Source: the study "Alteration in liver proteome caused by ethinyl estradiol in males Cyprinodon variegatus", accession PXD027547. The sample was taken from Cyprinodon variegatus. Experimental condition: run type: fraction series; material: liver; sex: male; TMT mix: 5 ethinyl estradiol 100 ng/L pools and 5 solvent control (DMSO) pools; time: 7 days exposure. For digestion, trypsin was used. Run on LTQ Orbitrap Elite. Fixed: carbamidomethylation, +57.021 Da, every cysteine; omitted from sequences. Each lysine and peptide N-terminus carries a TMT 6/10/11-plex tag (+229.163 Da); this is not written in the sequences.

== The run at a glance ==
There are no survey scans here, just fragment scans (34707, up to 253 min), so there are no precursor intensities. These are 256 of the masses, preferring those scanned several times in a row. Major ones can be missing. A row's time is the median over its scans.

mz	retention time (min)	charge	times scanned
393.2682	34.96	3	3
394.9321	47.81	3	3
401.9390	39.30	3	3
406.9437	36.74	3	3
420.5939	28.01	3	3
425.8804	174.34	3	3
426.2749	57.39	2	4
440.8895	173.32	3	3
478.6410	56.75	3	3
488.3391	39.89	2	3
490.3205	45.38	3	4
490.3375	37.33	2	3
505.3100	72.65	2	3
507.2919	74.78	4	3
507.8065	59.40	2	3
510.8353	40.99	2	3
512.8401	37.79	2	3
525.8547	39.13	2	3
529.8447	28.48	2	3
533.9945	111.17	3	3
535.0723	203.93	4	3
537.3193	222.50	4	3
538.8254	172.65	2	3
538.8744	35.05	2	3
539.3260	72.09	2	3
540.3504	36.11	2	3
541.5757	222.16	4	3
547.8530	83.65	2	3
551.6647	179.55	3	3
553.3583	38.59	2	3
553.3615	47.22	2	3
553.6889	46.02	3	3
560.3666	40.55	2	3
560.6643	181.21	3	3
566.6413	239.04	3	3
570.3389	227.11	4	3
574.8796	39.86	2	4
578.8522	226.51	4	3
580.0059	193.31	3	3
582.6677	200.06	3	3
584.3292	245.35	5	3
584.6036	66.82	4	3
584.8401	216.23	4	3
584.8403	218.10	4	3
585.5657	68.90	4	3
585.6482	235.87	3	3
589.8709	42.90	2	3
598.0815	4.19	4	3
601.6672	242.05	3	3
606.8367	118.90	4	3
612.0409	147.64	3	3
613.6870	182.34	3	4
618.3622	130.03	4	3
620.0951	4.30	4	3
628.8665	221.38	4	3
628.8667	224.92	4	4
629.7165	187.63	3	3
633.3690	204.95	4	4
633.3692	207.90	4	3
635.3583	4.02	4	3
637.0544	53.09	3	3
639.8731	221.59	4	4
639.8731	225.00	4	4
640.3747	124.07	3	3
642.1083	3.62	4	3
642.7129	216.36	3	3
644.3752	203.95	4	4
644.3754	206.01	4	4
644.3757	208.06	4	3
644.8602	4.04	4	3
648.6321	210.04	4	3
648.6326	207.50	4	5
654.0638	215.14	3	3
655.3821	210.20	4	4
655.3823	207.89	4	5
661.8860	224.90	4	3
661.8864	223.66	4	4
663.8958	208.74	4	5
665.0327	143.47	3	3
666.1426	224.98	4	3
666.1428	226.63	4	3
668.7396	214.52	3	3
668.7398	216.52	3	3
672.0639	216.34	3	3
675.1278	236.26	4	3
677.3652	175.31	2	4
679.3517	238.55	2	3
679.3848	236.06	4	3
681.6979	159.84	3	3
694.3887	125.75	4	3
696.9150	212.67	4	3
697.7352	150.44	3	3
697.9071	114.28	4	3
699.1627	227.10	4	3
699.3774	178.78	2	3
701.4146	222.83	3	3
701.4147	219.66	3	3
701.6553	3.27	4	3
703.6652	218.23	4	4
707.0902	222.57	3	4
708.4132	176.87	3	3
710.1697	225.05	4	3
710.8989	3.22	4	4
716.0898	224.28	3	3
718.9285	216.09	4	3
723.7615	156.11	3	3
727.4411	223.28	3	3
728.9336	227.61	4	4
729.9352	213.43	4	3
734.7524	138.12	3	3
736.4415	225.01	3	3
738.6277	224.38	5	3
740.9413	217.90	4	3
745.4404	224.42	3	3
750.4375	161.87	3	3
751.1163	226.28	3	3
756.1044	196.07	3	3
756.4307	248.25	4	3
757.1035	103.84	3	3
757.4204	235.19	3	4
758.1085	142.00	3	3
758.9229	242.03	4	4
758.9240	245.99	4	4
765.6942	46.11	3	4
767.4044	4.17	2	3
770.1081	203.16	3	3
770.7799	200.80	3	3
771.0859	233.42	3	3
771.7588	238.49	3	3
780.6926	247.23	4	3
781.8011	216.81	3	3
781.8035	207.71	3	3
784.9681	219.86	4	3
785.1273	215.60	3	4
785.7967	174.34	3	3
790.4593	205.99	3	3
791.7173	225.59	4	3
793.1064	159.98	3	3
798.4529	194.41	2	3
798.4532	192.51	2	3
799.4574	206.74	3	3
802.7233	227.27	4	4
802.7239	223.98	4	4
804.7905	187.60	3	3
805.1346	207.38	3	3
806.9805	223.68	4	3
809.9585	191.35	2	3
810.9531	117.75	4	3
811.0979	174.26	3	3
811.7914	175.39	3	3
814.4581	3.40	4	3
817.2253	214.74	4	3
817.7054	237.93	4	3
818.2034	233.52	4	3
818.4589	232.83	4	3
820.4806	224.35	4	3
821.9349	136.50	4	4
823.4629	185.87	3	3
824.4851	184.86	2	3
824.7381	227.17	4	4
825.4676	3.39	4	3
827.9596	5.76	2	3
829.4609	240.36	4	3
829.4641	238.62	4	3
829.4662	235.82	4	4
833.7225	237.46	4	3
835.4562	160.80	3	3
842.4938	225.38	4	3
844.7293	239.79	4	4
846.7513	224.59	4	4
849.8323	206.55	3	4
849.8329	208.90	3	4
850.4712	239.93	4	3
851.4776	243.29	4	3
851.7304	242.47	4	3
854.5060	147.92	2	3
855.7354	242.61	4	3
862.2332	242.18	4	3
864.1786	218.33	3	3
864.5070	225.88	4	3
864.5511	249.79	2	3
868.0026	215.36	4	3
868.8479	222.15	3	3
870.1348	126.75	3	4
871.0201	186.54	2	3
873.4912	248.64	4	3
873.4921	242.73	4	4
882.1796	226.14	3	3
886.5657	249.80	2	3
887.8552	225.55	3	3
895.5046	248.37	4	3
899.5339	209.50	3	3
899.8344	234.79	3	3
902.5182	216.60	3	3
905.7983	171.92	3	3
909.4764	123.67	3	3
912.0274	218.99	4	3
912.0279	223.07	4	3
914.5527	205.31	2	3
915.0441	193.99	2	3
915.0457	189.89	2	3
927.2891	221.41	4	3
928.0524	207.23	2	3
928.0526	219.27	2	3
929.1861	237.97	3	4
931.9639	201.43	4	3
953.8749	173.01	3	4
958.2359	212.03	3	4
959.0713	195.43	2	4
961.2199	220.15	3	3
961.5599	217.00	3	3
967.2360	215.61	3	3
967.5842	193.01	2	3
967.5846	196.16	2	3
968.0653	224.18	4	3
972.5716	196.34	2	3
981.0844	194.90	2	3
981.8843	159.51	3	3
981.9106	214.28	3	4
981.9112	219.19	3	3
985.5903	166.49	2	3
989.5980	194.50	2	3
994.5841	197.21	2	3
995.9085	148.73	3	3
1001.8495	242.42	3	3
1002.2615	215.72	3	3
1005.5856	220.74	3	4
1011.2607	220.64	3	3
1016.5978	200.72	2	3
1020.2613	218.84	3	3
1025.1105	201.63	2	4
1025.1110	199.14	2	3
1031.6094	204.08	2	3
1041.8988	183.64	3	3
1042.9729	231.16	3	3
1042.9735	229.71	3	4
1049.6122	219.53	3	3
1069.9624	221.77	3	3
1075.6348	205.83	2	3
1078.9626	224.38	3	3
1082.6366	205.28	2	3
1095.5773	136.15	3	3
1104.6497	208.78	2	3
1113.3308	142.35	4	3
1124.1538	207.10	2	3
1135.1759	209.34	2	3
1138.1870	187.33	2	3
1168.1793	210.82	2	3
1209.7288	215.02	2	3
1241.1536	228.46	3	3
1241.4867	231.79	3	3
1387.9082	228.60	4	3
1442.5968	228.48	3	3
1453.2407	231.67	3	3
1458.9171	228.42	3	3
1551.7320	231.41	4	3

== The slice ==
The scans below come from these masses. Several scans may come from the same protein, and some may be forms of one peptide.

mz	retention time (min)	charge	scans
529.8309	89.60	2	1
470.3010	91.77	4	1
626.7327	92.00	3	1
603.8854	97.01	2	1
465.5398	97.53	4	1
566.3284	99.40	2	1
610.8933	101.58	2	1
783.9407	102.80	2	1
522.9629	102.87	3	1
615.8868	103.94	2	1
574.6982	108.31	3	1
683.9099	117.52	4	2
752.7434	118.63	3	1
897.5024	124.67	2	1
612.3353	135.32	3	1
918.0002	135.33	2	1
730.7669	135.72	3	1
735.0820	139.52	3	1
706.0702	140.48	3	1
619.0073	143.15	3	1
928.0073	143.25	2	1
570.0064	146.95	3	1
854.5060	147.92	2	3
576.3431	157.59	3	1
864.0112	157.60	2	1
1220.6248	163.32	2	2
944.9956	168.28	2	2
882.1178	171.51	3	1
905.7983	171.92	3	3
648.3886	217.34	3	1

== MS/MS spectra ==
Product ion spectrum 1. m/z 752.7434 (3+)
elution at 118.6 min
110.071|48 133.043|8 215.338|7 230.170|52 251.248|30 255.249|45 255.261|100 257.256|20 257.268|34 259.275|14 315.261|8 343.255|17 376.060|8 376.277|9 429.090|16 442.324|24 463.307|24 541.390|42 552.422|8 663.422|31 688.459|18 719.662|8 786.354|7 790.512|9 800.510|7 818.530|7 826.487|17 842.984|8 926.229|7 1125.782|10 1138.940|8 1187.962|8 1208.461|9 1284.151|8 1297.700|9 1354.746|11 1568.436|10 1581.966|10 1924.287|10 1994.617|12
Peaks accounted for: {"y1": 376.28, "y2": 463.31, "y4": 663.42, "y5": 826.49, "b1": 343.26, "b2": 442.32, "b3": 541.39, "b4": 688.46, "a1": 315.26, "imm. H": 110.07, "imm. C(cam)": 133.04, "intact tag": 230.17}
Best hit: LVVFTSQECHYSISK (near certain)
From: Glutamate decarboxylase like 1 (A0A3Q2D713)

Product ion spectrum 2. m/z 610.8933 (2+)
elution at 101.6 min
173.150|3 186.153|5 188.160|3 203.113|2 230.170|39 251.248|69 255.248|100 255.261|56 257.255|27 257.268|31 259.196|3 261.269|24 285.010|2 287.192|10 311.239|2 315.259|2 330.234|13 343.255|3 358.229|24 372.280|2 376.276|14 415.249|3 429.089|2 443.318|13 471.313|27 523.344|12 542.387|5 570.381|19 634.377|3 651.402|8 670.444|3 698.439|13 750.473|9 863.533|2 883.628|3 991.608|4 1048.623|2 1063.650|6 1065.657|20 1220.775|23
Peaks accounted for: {"y1": 376.28, "y2": 523.34, "y3": 651.40, "y4": 750.47, "b1": 287.19, "b2": 358.23, "b3": 471.31, "b4": 570.38, "b5": 698.44, "y3-NH3": 634.38, "a1": 259.20, "a2": 330.23, "a3": 443.32, "a4": 542.39, "a5": 670.44, "parent": 1220.78, "intact tag": 230.17}
Best hit: GAIVQFK (near certain)
From: Dihydrolipoamide acetyltransferase component of pyruvate dehydrogenase complex (A0A3Q2D7W0)

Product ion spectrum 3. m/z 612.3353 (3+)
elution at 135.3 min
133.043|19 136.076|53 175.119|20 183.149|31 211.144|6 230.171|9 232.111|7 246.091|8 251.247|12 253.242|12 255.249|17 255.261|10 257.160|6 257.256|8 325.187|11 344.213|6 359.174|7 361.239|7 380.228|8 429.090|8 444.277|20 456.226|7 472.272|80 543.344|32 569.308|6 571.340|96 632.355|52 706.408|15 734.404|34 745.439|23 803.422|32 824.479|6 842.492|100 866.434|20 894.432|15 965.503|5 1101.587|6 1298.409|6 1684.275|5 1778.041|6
Peaks accounted for: {"y1": 175.12, "y6": 632.36, "y7": 745.44, "y8": 842.49, "y10": 1101.59, "b2": 344.21, "b3": 472.27, "b4": 571.34, "b5": 734.40, "b6": 894.43, "y2-NH3": 257.16, "a3": 444.28, "a4": 543.34, "a5": 706.41, "a6": 866.43, "internal PI-CO": 183.15, "internal PI": 211.14, "internal GGM": 246.09, "internal PIGG": 325.19, "internal IGGM": 359.17, "internal PIGGM": 456.23, "internal PIGGML": 569.31, "imm. C(cam)": 133.04, "imm. Y": 136.08, "intact tag": 230.17}
Best hit: GGQVYCVPIGGMLVR (near certain)
From: Proteasome subunit beta (A0A3Q2D7G2)

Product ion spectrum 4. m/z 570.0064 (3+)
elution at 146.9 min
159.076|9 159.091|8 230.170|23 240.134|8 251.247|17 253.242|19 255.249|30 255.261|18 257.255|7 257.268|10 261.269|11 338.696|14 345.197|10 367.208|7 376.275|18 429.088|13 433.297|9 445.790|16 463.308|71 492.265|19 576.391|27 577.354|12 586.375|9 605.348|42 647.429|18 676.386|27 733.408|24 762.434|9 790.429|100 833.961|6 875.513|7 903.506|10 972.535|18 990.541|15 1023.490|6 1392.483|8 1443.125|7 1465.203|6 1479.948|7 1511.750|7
Peaks accounted for: {"y1": 376.28, "y2": 463.31, "y3": 576.39, "y4": 647.43, "b1": 345.20, "b2": 492.27, "b3": 605.35, "b4": 676.39, "b5": 733.41, "b6": 790.43, "b7": 903.51, "b8": 990.54, "b8-H2O": 972.54, "a3": 577.35, "a6": 762.43, "a7": 875.51, "internal SA": 159.08, "intact tag": 230.17}
Best hit: DFLAGGISAAISK (near certain)
From: a variant or close relative of ADP/ATP translocase (A0A3Q2DA65)

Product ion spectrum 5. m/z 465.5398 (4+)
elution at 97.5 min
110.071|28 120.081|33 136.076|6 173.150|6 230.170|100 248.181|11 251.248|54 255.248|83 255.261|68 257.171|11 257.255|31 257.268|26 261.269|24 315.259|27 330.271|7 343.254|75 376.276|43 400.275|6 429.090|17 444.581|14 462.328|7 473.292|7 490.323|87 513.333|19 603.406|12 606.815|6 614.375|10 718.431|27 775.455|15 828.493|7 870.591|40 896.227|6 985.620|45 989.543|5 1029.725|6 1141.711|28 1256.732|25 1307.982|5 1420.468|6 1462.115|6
Peaks accounted for: {"y1": 376.28, "y2": 513.33, "y2 2+": 257.17, "y3": 870.59, "y4": 985.62, "y6": 1141.71, "y7": 1256.73, "b1": 343.25, "b2": 490.32, "b3": 603.41, "b4": 718.43, "b5": 775.46, "b7": 989.54, "a1": 315.26, "a2": 462.33, "internal DK": 473.29, "imm. H": 110.07, "imm. F": 120.08, "intact tag": 230.17}
Best hit: IFLDGVDKHK (near certain)
From: ADP/ATP translocase (A0A3Q2DA65)

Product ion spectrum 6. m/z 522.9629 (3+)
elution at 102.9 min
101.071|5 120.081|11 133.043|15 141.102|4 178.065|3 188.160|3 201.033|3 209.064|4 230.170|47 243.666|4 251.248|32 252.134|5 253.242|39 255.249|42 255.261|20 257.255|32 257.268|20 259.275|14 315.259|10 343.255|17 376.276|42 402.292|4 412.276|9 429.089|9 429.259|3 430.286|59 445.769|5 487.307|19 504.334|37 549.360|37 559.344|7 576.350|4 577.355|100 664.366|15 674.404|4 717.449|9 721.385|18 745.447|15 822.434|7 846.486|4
Peaks accounted for: {"y1": 376.28, "y2": 504.33, "y3": 664.37, "y4": 721.39, "y5": 822.43, "b1": 343.26, "b2": 430.29, "b3": 577.36, "b4": 674.40, "b5": 745.45, "b6": 846.49, "y2-NH3": 487.31, "b2-H2O": 412.28, "b3-H2O": 559.34, "a1": 315.26, "a2": 402.29, "a3": 549.36, "a5": 717.45, "imm. Q": 101.07, "imm. F": 120.08, "imm. C(cam)": 133.04, "intact tag": 230.17}
Best hit: ISFPATGCQK (near certain)
From: 40S ribosomal protein S6 (A0A3Q2FT16)

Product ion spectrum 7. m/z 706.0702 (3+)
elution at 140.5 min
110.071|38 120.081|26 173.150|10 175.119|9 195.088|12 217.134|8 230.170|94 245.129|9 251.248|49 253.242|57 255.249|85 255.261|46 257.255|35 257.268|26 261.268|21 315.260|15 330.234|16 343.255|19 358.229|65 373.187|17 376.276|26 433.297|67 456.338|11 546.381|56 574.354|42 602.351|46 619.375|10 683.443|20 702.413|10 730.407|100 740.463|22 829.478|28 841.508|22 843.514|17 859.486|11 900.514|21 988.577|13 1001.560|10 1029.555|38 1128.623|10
Peaks accounted for: {"y1": 376.28, "y2": 433.30, "y3": 546.38, "y4": 683.44, "y5": 740.46, "y6": 841.51, "y7": 988.58, "b1": 358.23, "b3": 602.35, "b4": 730.41, "b5": 829.48, "b6": 900.51, "b7": 1029.56, "b8": 1128.62, "a1": 330.23, "a3": 574.35, "a4": 702.41, "a7": 1001.56, "internal GH": 195.09, "internal PF-CO": 217.13, "internal PF": 245.13, "internal PFQ": 373.19, "imm. H": 110.07, "imm. F": 120.08, "intact tag": 230.17}
Best hit: QPFQVAEVFTGHLGK (near certain)
From: ATP synthase subunit beta (A0A3Q2CPA7)

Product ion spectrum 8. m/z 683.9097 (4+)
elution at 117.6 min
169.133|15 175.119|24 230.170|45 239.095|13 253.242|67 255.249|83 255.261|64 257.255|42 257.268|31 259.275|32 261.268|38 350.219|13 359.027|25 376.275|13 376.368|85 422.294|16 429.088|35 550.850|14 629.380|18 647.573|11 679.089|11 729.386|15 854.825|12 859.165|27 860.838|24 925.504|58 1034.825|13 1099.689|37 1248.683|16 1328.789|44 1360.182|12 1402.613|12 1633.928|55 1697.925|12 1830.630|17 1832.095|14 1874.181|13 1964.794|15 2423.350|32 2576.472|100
Peaks accounted for: {"y1": 175.12, "y7": 729.39, "y9": 925.50, "y16": 1633.93, "b6": 1099.69, "b8 2+": 629.38, "b9": 1328.79, "intact tag": 230.17}
Best hit: GQKVLDTGAPIRIPVGPETLGR (very likely)
From: ATP synthase subunit beta (A0A3Q2CPA7)

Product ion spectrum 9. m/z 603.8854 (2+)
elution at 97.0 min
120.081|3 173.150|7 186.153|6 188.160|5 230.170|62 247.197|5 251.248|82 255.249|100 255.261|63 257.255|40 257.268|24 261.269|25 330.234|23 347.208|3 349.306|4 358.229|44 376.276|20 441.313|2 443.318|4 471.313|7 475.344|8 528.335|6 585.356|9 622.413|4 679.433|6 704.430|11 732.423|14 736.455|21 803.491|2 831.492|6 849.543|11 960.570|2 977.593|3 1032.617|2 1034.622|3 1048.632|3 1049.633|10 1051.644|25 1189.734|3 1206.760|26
Peaks accounted for: {"y1": 376.28, "y2": 475.34, "y3": 622.41, "y4": 679.43, "y5": 736.46, "y6": 849.54, "b1": 358.23, "b2": 471.31, "b3": 528.34, "b4": 585.36, "b5": 732.42, "b6": 831.49, "a1": 330.23, "a2": 443.32, "a5": 704.43, "parent": 1206.76, "imm. F": 120.08, "intact tag": 230.17}
Best hit: QIGGFVK (near certain)
From: Carboxypeptidase (A0A3Q2FT04)

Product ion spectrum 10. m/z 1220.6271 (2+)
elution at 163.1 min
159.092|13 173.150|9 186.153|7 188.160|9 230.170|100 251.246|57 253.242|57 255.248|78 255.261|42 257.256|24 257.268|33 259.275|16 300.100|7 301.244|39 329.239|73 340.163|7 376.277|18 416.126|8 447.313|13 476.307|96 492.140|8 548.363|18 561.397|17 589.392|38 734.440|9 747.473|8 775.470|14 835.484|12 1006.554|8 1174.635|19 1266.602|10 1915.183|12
Peaks accounted for: {"y1": 376.28, "y2": 447.31, "y3": 548.36, "y4": 734.44, "y5": 835.48, "y7": 1006.55, "y9": 1174.64, "b1": 329.24, "b2": 476.31, "b3": 589.39, "b4": 775.47, "b8": 1266.60, "a1": 301.24, "a3": 561.40, "a4": 747.47, "internal PAGN": 340.16, "internal TCDD": 492.14, "imm. W": 159.09, "intact tag": 230.17}
Best hit: VFIWTCDDPAGNTWTAK (near certain)
From: Protein SEC13 homolog (A0A3Q2DXJ4)

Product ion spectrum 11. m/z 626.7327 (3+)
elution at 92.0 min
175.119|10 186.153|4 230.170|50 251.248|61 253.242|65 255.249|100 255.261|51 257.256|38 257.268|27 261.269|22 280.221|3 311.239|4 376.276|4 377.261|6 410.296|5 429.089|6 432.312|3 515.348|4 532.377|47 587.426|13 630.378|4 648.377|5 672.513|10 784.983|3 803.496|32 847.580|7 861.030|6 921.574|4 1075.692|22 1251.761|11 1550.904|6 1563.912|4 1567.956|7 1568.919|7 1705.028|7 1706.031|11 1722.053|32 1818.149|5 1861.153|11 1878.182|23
Peaks accounted for: {"y1": 175.12, "y2": 532.38, "y5": 803.50, "b1": 587.43, "b3": 847.58, "b5": 1075.69, "y2-NH3": 515.35, "y3-NH3": 630.38, "a2": 672.51, "parent": 1878.18, "intact tag": 230.17}
Best hit: KIFLDGVDKR (near certain)
From: a variant or close relative of ADP/ATP translocase (A0A3Q2DA65)

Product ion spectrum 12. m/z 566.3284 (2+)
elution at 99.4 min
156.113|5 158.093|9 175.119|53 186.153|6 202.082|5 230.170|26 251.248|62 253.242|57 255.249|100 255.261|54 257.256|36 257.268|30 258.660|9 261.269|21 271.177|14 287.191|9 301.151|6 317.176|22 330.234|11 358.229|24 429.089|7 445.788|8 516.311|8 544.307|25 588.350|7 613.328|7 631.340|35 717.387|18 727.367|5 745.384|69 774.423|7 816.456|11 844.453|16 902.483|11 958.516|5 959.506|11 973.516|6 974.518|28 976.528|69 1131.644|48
Peaks accounted for: {"y1": 175.12, "y5": 588.35, "y6": 774.42, "b1": 287.19, "b2": 358.23, "b3": 544.31, "b4": 631.34, "b5": 745.38, "b6": 844.45, "y1-NH3": 158.09, "y2-NH3": 271.18, "b4-H2O": 613.33, "b5-H2O": 727.37, "a2": 330.23, "a3": 516.31, "a5": 717.39, "a6": 816.46, "parent": 1131.64, "internal SNV": 301.15, "intact tag": 230.17}
Best hit: GAWSNVLR (toss-up) / GAWSNVIR (long shot)
From: a variant or close relative of ADP/ATP translocase (A0A3Q2DA65)

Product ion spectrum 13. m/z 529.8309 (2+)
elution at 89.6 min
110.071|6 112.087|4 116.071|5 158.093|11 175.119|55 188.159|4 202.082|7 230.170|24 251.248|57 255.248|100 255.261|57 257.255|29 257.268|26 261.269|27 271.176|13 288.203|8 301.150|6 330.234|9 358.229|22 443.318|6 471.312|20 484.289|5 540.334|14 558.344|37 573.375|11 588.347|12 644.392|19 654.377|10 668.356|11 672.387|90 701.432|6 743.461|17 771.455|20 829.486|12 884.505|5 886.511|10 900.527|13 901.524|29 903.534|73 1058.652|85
Peaks accounted for: {"y1": 175.12, "y2": 288.20, "y5": 588.35, "y6": 701.43, "b2": 358.23, "b3": 471.31, "b4": 558.34, "b5": 672.39, "b6": 771.46, "y1-NH3": 158.09, "y2-NH3": 271.18, "y4-NH3": 484.29, "b4-H2O": 540.33, "b5-H2O": 654.38, "a2": 330.23, "a3": 443.32, "a5": 644.39, "a6": 743.46, "parent": 1058.65, "internal SNV": 301.15, "imm. R-NH3": 112.09, "intact tag": 230.17}
Best hit: GALSNVLR (near certain)
From: ADP/ATP translocase (A0A3Q2DA65)

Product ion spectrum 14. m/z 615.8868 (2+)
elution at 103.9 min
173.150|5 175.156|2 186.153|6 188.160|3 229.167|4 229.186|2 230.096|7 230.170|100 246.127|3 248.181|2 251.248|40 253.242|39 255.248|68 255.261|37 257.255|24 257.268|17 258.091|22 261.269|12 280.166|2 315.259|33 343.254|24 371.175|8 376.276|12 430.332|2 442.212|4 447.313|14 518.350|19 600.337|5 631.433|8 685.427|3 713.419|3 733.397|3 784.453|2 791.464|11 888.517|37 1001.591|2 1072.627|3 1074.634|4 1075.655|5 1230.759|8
Peaks accounted for: {"y1": 376.28, "y2": 447.31, "y3": 518.35, "y4": 631.43, "y5": 791.46, "y6": 888.52, "b1": 343.25, "b3": 600.34, "b4": 713.42, "b5": 784.45, "a1": 315.26, "a4": 685.43, "parent": 1230.76, "internal PCI": 371.18, "internal PCIA": 442.21, "intact tag": 230.17}
Best hit: LPCIAAK (near certain)
From: Citrate synthase (A0A3Q2GG68)

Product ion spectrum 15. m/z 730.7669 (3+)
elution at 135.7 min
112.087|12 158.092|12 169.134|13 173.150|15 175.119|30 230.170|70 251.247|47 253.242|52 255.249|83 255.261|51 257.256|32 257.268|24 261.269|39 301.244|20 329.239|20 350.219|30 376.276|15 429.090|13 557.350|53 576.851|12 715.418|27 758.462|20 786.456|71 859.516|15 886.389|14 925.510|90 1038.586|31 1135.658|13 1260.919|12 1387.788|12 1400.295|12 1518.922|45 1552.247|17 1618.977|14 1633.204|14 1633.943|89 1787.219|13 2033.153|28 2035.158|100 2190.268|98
Against scan 8, this peptide measures about 542.33 Da lighter. Shared peaks include scan 8's y1, y9 and y16. Shifted by that mass: that scan's b6 to 557.35 (b3 here), b9 to 786.46 (b6 here).
Peaks accounted for: {"y1": 175.12, "y9": 925.51, "y10": 1038.59, "y16": 1633.94, "b1": 329.24, "b3": 557.35, "b5": 715.42, "b6": 786.46, "b9 2+": 576.85, "b13": 1518.92, "y1-NH3": 158.09, "b9-NH3": 1135.66, "a1": 301.24, "a6": 758.46, "parent": 2190.27, "imm. R-NH3": 112.09, "intact tag": 230.17}
Best hit: VLDTGAPIRIPVGPETLGR (very likely)
From: ATP synthase subunit beta (A0A3Q2CPA7)

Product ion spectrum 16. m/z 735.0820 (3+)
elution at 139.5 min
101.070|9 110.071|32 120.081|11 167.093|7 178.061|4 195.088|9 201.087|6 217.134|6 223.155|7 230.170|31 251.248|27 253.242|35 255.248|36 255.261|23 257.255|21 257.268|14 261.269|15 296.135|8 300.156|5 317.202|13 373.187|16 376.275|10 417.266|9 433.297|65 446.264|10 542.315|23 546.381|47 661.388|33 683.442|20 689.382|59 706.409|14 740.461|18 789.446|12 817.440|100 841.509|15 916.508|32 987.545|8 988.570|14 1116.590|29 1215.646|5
Against scan 7, the neutral mass is about 87.04 Da heavier. Recurring here: scan 7's y1, y2, y3, y4, y5, y6 and y7. Moved by the same mass: scan 7's b3 to 689.38 (b4 here), b4 to 817.44 (b5 here), b5 to 916.51 (b6 here), b6 to 987.55 (b7 here), b7 to 1116.59 (b8 here).
Peaks accounted for: {"y1": 376.28, "y2": 433.30, "y3": 546.38, "y4": 683.44, "y5": 740.46, "y6": 841.51, "y7": 988.57, "b1": 317.20, "b3": 542.32, "b4": 689.38, "b5": 817.44, "b6": 916.51, "b7": 987.55, "b8": 1116.59, "b9": 1215.65, "a2": 417.27, "a4": 661.39, "a5": 789.45, "internal GH-CO": 167.09, "internal GH": 195.09, "internal AE": 201.09, "internal TGH": 296.14, "internal VAE": 300.16, "internal QPF": 373.19, "imm. Q": 101.07, "imm. H": 110.07, "imm. F": 120.08, "intact tag": 230.17}
Best hit: SQPFQVAEVFTGHLGK (near certain)
From: ATP synthase subunit beta (A0A3Q2CPA7)

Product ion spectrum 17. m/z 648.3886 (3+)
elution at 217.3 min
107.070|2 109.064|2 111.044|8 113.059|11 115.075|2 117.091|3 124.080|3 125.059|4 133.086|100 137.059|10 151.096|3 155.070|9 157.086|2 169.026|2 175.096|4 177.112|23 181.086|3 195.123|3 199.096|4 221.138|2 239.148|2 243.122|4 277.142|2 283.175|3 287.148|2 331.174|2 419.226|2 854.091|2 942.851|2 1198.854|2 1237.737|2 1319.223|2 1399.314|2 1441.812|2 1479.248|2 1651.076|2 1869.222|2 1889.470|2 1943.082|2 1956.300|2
Peaks accounted for: -
Best hit: unknown

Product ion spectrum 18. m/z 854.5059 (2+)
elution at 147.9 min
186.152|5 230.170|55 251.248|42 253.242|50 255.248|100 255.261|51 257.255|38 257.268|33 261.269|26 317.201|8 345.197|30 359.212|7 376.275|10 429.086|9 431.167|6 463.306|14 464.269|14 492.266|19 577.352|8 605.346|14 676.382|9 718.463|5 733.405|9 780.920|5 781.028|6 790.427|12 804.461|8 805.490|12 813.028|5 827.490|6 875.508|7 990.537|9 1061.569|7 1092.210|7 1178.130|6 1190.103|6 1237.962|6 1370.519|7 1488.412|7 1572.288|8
The same neutral mass as scan 4, in a different charge state. Recurring here: that scan's b2, b3, b4, b5, b6, b8, y1 and y2.
Peaks accounted for: {"y1": 376.28, "y2": 463.31, "y5": 718.46, "y6": 805.49, "b1": 345.20, "b2": 492.27, "b3": 605.35, "b4": 676.38, "b5": 733.41, "b6": 790.43, "b8": 990.54, "b9": 1061.57, "a1": 317.20, "a2": 464.27, "a3": 577.35, "intact tag": 230.17}
Best hit: DFLAGGISAAISK (near certain)
From: a variant or close relative of ADP/ATP translocase (A0A3Q2DA65)

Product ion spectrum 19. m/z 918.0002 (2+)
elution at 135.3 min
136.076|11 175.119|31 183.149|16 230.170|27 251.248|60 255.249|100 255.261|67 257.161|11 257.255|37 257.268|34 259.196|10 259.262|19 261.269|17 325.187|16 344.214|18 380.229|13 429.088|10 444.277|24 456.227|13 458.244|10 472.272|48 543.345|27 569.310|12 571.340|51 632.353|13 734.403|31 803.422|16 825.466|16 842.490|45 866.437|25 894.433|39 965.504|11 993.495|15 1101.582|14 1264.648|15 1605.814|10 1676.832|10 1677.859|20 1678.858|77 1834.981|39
Same neutral mass as scan 3, in a different charge state and at about the same time. Shared peaks include that scan's b3, b4, b5, b6, y1, y6, y8 and y10.
Peaks accounted for: {"y1": 175.12, "y6": 632.35, "y8": 842.49, "y10": 1101.58, "y11": 1264.65, "b2": 344.21, "b3": 472.27, "b4": 571.34, "b5": 734.40, "b6": 894.43, "b7": 993.50, "y2-NH3": 257.16, "y8-NH3": 825.47, "a1": 259.20, "a3": 444.28, "a4": 543.35, "a6": 866.44, "a7": 965.50, "parent": 1834.98, "internal PIGG": 325.19, "internal PIGGM": 456.23, "internal PIGGML": 569.31, "imm. Y": 136.08, "intact tag": 230.17}
Best hit: GGQVYCVPIGGMLVR (near certain)
From: Proteasome subunit beta (A0A3Q2D7G2)

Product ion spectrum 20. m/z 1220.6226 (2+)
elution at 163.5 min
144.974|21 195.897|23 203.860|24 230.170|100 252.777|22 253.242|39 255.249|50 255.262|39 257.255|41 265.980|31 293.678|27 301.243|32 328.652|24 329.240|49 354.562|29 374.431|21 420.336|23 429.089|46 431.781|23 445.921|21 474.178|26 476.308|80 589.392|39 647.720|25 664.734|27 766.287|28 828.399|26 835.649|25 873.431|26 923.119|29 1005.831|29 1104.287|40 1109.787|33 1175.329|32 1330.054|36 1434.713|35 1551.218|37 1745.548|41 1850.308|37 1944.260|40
Same precursor as scan 10 and at about the same time. The peaks in common include scan 10's b1, b2 and b3.
Peaks accounted for: {"b1": 329.24, "b2": 476.31, "b3": 589.39, "b10": 1434.71, "a1": 301.24, "intact tag": 230.17}
Best hit: VFIWTCDDPAGNTWTAK (very likely)
From: Protein SEC13 homolog (A0A3Q2DXJ4)

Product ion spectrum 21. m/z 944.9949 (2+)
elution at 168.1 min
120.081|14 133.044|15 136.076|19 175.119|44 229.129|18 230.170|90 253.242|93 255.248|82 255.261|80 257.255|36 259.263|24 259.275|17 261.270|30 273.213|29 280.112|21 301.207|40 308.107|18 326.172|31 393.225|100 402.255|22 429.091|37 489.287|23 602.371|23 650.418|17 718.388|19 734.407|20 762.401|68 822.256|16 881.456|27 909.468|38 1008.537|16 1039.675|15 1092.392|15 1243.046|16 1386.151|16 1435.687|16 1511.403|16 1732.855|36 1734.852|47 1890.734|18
Peaks accounted for: {"y1": 175.12, "y3": 393.23, "y6": 718.39, "y7": 881.46, "b1": 301.21, "b2": 402.26, "b3": 489.29, "b4": 602.37, "b5": 762.40, "b6": 909.47, "b7": 1008.54, "y2-NH3": 229.13, "a1": 273.21, "a5": 734.41, "internal PLD": 326.17, "imm. F": 120.08, "imm. C(cam)": 133.04, "imm. Y": 136.08, "intact tag": 230.17}
Best hit: ATSLCFVYPLDFAR (near certain)
From: ADP/ATP translocase (A0A3Q2DA65)

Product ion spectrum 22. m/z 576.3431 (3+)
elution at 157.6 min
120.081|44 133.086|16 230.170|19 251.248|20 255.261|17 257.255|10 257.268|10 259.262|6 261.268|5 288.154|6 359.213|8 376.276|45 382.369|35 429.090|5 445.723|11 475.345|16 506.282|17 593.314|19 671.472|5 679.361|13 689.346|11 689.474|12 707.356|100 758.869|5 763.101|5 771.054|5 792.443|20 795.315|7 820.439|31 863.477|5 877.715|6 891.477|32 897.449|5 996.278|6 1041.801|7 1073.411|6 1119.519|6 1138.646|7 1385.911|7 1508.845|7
Peaks accounted for: {"y1": 376.28, "y2": 475.35, "y4": 689.47, "b1": 359.21, "b2": 506.28, "b3": 593.31, "b4": 707.36, "b5": 820.44, "b6": 891.48, "y4-H2O": 671.47, "b4-H2O": 689.35, "a4": 679.36, "a5": 792.44, "a6": 863.48, "imm. F": 120.08, "intact tag": 230.17}
Best hit: EFSNLAFLTVK (near certain)
From: Carboxypeptidase (A0A3Q2FT04)

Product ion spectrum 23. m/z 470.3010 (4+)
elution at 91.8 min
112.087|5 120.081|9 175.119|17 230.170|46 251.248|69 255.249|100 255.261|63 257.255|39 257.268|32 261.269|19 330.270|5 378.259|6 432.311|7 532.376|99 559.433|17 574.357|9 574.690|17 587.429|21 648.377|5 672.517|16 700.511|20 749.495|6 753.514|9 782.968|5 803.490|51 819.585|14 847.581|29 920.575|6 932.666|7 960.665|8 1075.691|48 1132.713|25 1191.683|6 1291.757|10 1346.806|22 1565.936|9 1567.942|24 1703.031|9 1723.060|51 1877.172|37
Same neutral mass as scan 11, in a different charge state and at about the same time. Recurring here: scan 11's b1, b3, b5, y1, y2 and y5.
Peaks accounted for: {"y1": 175.12, "y2": 532.38, "y5": 803.49, "y9": 1291.76, "b1": 587.43, "b2": 700.51, "b3": 847.58, "b4": 960.67, "b5": 1075.69, "b6": 1132.71, "b8": 1346.81, "a1": 559.43, "a2": 672.52, "a3": 819.59, "a4": 932.67, "imm. R-NH3": 112.09, "imm. F": 120.08, "intact tag": 230.17}
Best hit: KIFLDGVDKR (near certain)
From: a variant or close relative of ADP/ATP translocase (A0A3Q2DA65)

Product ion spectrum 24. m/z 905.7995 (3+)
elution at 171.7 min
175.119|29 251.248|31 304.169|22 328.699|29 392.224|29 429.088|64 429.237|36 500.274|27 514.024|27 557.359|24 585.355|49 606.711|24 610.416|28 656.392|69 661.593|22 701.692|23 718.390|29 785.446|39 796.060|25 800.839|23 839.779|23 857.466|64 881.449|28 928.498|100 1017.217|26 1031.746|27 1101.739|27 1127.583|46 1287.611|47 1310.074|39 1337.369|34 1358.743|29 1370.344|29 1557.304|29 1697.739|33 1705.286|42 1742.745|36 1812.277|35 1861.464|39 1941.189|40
Relative to scan 21, the neutral mass is about 826.40 Da heavier. Recurring here: that scan's y1, y6 and y7. Moved by the same mass: that scan's b1 to 1127.58 (b12 here).
Peaks accounted for: {"y1": 175.12, "y6": 718.39, "y7": 881.45, "y10": 1287.61, "b4": 585.36, "b5": 656.39, "b8": 857.47, "b9": 928.50, "b12": 1127.58, "a4": 557.36}
Best hit: AGNLASGGAAGATSLCFVYPLDFAR (very likely)
From: ADP/ATP translocase (A0A3Q2DA65)

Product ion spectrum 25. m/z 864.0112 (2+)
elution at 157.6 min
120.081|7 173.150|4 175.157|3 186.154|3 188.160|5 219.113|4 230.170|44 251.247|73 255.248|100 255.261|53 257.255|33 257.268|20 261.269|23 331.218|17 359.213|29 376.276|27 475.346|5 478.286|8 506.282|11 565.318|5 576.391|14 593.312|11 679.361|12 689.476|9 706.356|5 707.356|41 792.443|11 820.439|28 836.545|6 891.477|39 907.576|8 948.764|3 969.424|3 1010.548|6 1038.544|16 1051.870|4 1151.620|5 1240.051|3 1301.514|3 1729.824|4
The same neutral mass as scan 22, at another charge and at about the same time. Shared peaks include that scan's b2, b3, b4, b5, b6, y1, y2 and y4.
Peaks accounted for: {"y1": 376.28, "y2": 475.35, "y3": 576.39, "y4": 689.48, "y5": 836.55, "y6": 907.58, "b1": 359.21, "b2": 506.28, "b3": 593.31, "b4": 707.36, "b5": 820.44, "b6": 891.48, "b7": 1038.54, "b8": 1151.62, "a1": 331.22, "a2": 478.29, "a3": 565.32, "a4": 679.36, "a5": 792.44, "a7": 1010.55, "internal AF": 219.11, "imm. F": 120.08, "intact tag": 230.17}
Best hit: EFSNLAFLTVK (near certain)
From: Carboxypeptidase (A0A3Q2FT04)

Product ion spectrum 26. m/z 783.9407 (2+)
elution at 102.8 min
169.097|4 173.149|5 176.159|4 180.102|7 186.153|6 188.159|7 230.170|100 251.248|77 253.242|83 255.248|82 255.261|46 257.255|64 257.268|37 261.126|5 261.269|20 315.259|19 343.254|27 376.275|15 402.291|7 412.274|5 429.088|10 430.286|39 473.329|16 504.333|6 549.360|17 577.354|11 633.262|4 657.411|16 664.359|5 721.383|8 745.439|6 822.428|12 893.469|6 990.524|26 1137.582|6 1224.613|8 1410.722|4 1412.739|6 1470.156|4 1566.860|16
Same neutral mass as scan 6, in a different charge state and at about the same time. The peaks in common include that scan's b2, b3, b5, y1, y2, y3, y4 and y5.
Peaks accounted for: {"y1": 376.28, "y2": 504.33, "y3": 664.36, "y4": 721.38, "y5": 822.43, "y6": 893.47, "y7": 990.52, "y8": 1137.58, "y9": 1224.61, "b1": 343.25, "b2": 430.29, "b3": 577.35, "b5": 745.44, "b2-H2O": 412.27, "a1": 315.26, "a2": 402.29, "a3": 549.36, "parent": 1566.86, "intact tag": 230.17}
Best hit: ISFPATGCQK (near certain)
From: 40S ribosomal protein S6 (A0A3Q2FT16)

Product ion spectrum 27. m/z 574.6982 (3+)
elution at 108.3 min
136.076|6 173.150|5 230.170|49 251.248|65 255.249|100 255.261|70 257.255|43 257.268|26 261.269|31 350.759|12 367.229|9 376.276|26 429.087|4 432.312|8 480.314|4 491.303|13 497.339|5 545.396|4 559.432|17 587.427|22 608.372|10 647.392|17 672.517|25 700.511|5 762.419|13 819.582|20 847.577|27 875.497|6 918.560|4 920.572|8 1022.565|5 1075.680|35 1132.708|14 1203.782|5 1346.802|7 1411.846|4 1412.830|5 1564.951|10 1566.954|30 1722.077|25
Relative to scan 23, this peptide measures about 156.10 Da lighter. Shared peaks include scan 23's b1, b2, b3, b5, b6 and b8. Moved by the same mass: scan 23's y2 to 376.28 (y1 here), y5 to 647.39 (y4 here).
Peaks accounted for: {"y1": 376.28, "y2": 491.30, "y4": 647.39, "y5": 762.42, "y6": 875.50, "y7": 1022.57, "b1": 587.43, "b2": 700.51, "b2 2+": 350.76, "b3": 847.58, "b5": 1075.68, "b6": 1132.71, "b8": 1346.80, "a1": 559.43, "a2": 672.52, "a3": 819.58, "parent": 1722.08, "intact tag": 230.17}
Best hit: KIFLDGVDK (near certain)
From: ADP/ATP translocase (A0A3Q2DA65)

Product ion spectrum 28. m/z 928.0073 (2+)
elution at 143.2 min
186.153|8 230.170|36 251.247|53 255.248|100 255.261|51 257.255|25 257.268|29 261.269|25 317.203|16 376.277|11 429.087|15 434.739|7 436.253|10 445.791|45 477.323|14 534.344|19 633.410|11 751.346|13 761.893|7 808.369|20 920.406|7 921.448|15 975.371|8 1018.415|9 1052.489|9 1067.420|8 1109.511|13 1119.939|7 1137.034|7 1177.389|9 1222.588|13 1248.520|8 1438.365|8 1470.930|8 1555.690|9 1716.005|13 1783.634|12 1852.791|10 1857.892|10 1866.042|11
Peaks accounted for: {"y1": 376.28, "y2": 477.32, "y3": 534.34, "y4": 633.41, "b1": 317.20, "b5": 751.35, "b6": 808.37, "b7": 921.45, "b8": 1052.49, "b9": 1109.51, "b10": 1222.59, "intact tag": 230.17}
Best hit: SMSTDGLMGLVGTK (near certain)
From: Citrate synthase (A0A3Q2GG68)

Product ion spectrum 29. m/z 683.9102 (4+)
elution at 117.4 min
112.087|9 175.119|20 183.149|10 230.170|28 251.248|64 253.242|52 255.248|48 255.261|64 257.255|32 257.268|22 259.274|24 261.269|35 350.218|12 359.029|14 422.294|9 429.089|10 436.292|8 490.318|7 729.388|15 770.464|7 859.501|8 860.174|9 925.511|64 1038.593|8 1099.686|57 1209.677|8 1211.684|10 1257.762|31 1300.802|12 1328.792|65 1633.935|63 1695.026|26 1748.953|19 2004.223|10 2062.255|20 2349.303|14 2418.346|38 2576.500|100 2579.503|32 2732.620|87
The same precursor as scan 8 and at about the same time. Shared peaks include scan 8's b6, b9, y1, y7, y9 and y16.
Peaks accounted for: {"y1": 175.12, "y7": 729.39, "y9": 925.51, "y10": 1038.59, "y16": 1633.94, "y17": 1748.95, "b4 2+": 436.29, "b6": 1099.69, "b8": 1257.76, "b9": 1328.79, "b12": 1695.03, "b15": 2004.22, "a9": 1300.80, "parent": 2732.62, "imm. R-NH3": 112.09, "intact tag": 230.17}
Best hit: GQKVLDTGAPIRIPVGPETLGR (very likely)
From: ATP synthase subunit beta (A0A3Q2CPA7)

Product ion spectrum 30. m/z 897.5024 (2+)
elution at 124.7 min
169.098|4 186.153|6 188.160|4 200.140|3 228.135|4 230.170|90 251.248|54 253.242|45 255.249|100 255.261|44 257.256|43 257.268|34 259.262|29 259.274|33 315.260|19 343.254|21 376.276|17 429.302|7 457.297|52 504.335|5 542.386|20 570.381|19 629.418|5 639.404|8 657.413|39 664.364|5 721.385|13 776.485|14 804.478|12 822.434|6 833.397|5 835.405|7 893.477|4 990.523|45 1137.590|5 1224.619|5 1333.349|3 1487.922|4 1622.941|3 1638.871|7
Relative to scan 6, the neutral mass is about 227.12 Da heavier. Recurring here: scan 6's b1, y1, y2, y3, y4 and y5. Moved by the same mass: that scan's b2 to 657.41 (b4 here), b3 to 804.48 (b5 here).
Peaks accounted for: {"y1": 376.28, "y2": 504.34, "y3": 664.36, "y4": 721.39, "y5": 822.43, "y6": 893.48, "y7": 990.52, "y8": 1137.59, "y9": 1224.62, "b1": 343.25, "b2": 457.30, "b3": 570.38, "b4": 657.41, "b5": 804.48, "b4-H2O": 639.40, "a1": 315.26, "a2": 429.30, "a3": 542.39, "a4": 629.42, "a5": 776.49, "intact tag": 230.17}
Best hit: LNISFPATGCQK (near certain)
From: 40S ribosomal protein S6 (A0A3Q2FT16)

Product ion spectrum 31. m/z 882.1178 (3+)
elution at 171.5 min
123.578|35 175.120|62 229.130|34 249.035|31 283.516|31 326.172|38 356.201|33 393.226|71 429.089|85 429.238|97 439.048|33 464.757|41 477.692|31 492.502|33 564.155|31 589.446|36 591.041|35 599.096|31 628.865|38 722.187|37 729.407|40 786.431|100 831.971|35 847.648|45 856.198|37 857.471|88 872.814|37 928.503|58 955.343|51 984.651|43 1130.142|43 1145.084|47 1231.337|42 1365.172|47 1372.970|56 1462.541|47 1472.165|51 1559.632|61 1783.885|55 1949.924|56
Against scan 24, this peptide measures about 71.05 Da lighter. Recurring here: scan 24's y1. Shifted by that mass: that scan's b8 to 786.43 (b7 here), b9 to 857.47 (b8 here).
Peaks accounted for: {"y1": 175.12, "y3": 393.23, "b6": 729.41, "b7": 786.43, "b8": 857.47, "b9": 928.50, "y2-NH3": 229.13, "internal PLD": 326.17}
Best hit: GNLASGGAAGATSLCFVYPLDFAR (very likely)
From: ADP/ATP translocase (A0A3Q2DA65)

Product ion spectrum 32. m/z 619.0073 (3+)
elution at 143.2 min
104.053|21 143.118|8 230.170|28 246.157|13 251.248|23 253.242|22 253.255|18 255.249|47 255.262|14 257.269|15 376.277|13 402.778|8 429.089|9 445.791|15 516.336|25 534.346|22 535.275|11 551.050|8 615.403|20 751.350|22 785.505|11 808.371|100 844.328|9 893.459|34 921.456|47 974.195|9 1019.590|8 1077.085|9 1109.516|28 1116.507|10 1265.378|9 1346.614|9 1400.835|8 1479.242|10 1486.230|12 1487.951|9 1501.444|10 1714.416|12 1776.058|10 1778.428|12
The same neutral mass as scan 28, at another charge and at about the same time. Shared peaks include scan 28's b5, b6, b7, b9, y1 and y3.
Peaks accounted for: {"y1": 376.28, "y3": 534.35, "b3": 535.28, "b5": 751.35, "b6": 808.37, "b7": 921.46, "b9": 1109.52, "y3-H2O": 516.34, "y4-H2O": 615.40, "y6-H2O": 785.51, "a7": 893.46, "imm. M": 104.05, "intact tag": 230.17}
Best hit: SMSTDGLMGLVGTK (near certain)
From: Citrate synthase (A0A3Q2GG68)

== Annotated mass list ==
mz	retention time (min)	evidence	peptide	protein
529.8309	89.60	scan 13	GALSNVLR	ADP/ATP translocase (A0A3Q2DA65)
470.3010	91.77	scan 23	KIFLDGVDKR	a variant or close relative of ADP/ATP translocase (A0A3Q2DA65)
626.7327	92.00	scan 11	KIFLDGVDKR	a variant or close relative of ADP/ATP translocase (A0A3Q2DA65)
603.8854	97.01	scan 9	QIGGFVK	Carboxypeptidase (A0A3Q2FT04)
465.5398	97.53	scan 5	IFLDGVDKHK	ADP/ATP translocase (A0A3Q2DA65)
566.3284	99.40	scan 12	GAWSNVLR (I or L uncertain)	a variant or close relative of ADP/ATP translocase (A0A3Q2DA65)
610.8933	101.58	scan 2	GAIVQFK	Dihydrolipoamide acetyltransferase component of pyruvate dehydrogenase complex (A0A3Q2D7W0)
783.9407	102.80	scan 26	ISFPATGCQK	40S ribosomal protein S6 (A0A3Q2FT16)
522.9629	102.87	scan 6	ISFPATGCQK	40S ribosomal protein S6 (A0A3Q2FT16)
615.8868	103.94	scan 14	LPCIAAK	Citrate synthase (A0A3Q2GG68)
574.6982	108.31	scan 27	KIFLDGVDK	ADP/ATP translocase (A0A3Q2DA65)
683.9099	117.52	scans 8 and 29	GQKVLDTGAPIRIPVGPETLGR	ATP synthase subunit beta (A0A3Q2CPA7)
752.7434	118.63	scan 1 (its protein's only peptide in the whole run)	LVVFTSQECHYSISK	Glutamate decarboxylase like 1 (A0A3Q2D713) (rests on one peptide)
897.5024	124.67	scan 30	LNISFPATGCQK	40S ribosomal protein S6 (A0A3Q2FT16)
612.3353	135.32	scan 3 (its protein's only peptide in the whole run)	GGQVYCVPIGGMLVR	Proteasome subunit beta (A0A3Q2D7G2) (rests on one peptide)
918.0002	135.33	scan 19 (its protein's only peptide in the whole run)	GGQVYCVPIGGMLVR	Proteasome subunit beta (A0A3Q2D7G2) (rests on one peptide)
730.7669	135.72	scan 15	VLDTGAPIRIPVGPETLGR	ATP synthase subunit beta (A0A3Q2CPA7)
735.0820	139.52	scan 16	SQPFQVAEVFTGHLGK	ATP synthase subunit beta (A0A3Q2CPA7)
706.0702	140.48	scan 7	QPFQVAEVFTGHLGK	ATP synthase subunit beta (A0A3Q2CPA7)
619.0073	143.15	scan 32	SMSTDGLMGLVGTK	Citrate synthase (A0A3Q2GG68)
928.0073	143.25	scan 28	SMSTDGLMGLVGTK	Citrate synthase (A0A3Q2GG68)
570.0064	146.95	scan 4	DFLAGGISAAISK	a variant or close relative of ADP/ATP translocase (A0A3Q2DA65)
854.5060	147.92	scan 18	DFLAGGISAAISK	a variant or close relative of ADP/ATP translocase (A0A3Q2DA65)
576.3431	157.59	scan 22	EFSNLAFLTVK	Carboxypeptidase (A0A3Q2FT04)
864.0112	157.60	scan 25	EFSNLAFLTVK	Carboxypeptidase (A0A3Q2FT04)
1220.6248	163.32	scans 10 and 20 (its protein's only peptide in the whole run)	VFIWTCDDPAGNTWTAK	Protein SEC13 homolog (A0A3Q2DXJ4) (rests on one peptide)
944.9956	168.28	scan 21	ATSLCFVYPLDFAR	ADP/ATP translocase (A0A3Q2DA65)
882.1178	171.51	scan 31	GNLASGGAAGATSLCFVYPLDFAR	ADP/ATP translocase (A0A3Q2DA65)
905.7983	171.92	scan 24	AGNLASGGAAGATSLCFVYPLDFAR	ADP/ATP translocase (A0A3Q2DA65)
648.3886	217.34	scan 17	unknown	-

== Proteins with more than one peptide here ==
- Scans 4, 5, 11, 12, 13, 18, 21, 23, 24, 27 and 31: 9 peptides of ADP/ATP translocase (A0A3Q2DA65) or of its close relatives.
- Scans 6, 26 and 30: 2 peptides of 40S ribosomal protein S6 (A0A3Q2FT16). These scans cover residues 3-14 of its 249 residues.
- Scans 7, 8, 15, 16 and 29: 4 peptides of ATP synthase subunit beta (A0A3Q2CPA7). These scans cover residues 112-133 and 455-470 of its 518 residues.
- Scans 9, 22 and 25: 2 peptides of Carboxypeptidase (A0A3Q2FT04). These scans cover residues 416-433 of its 460 residues.
- Scans 14, 28 and 32: 2 peptides of Citrate synthase (A0A3Q2GG68). These scans cover residues 212-218 and 454-467 of its 469 residues.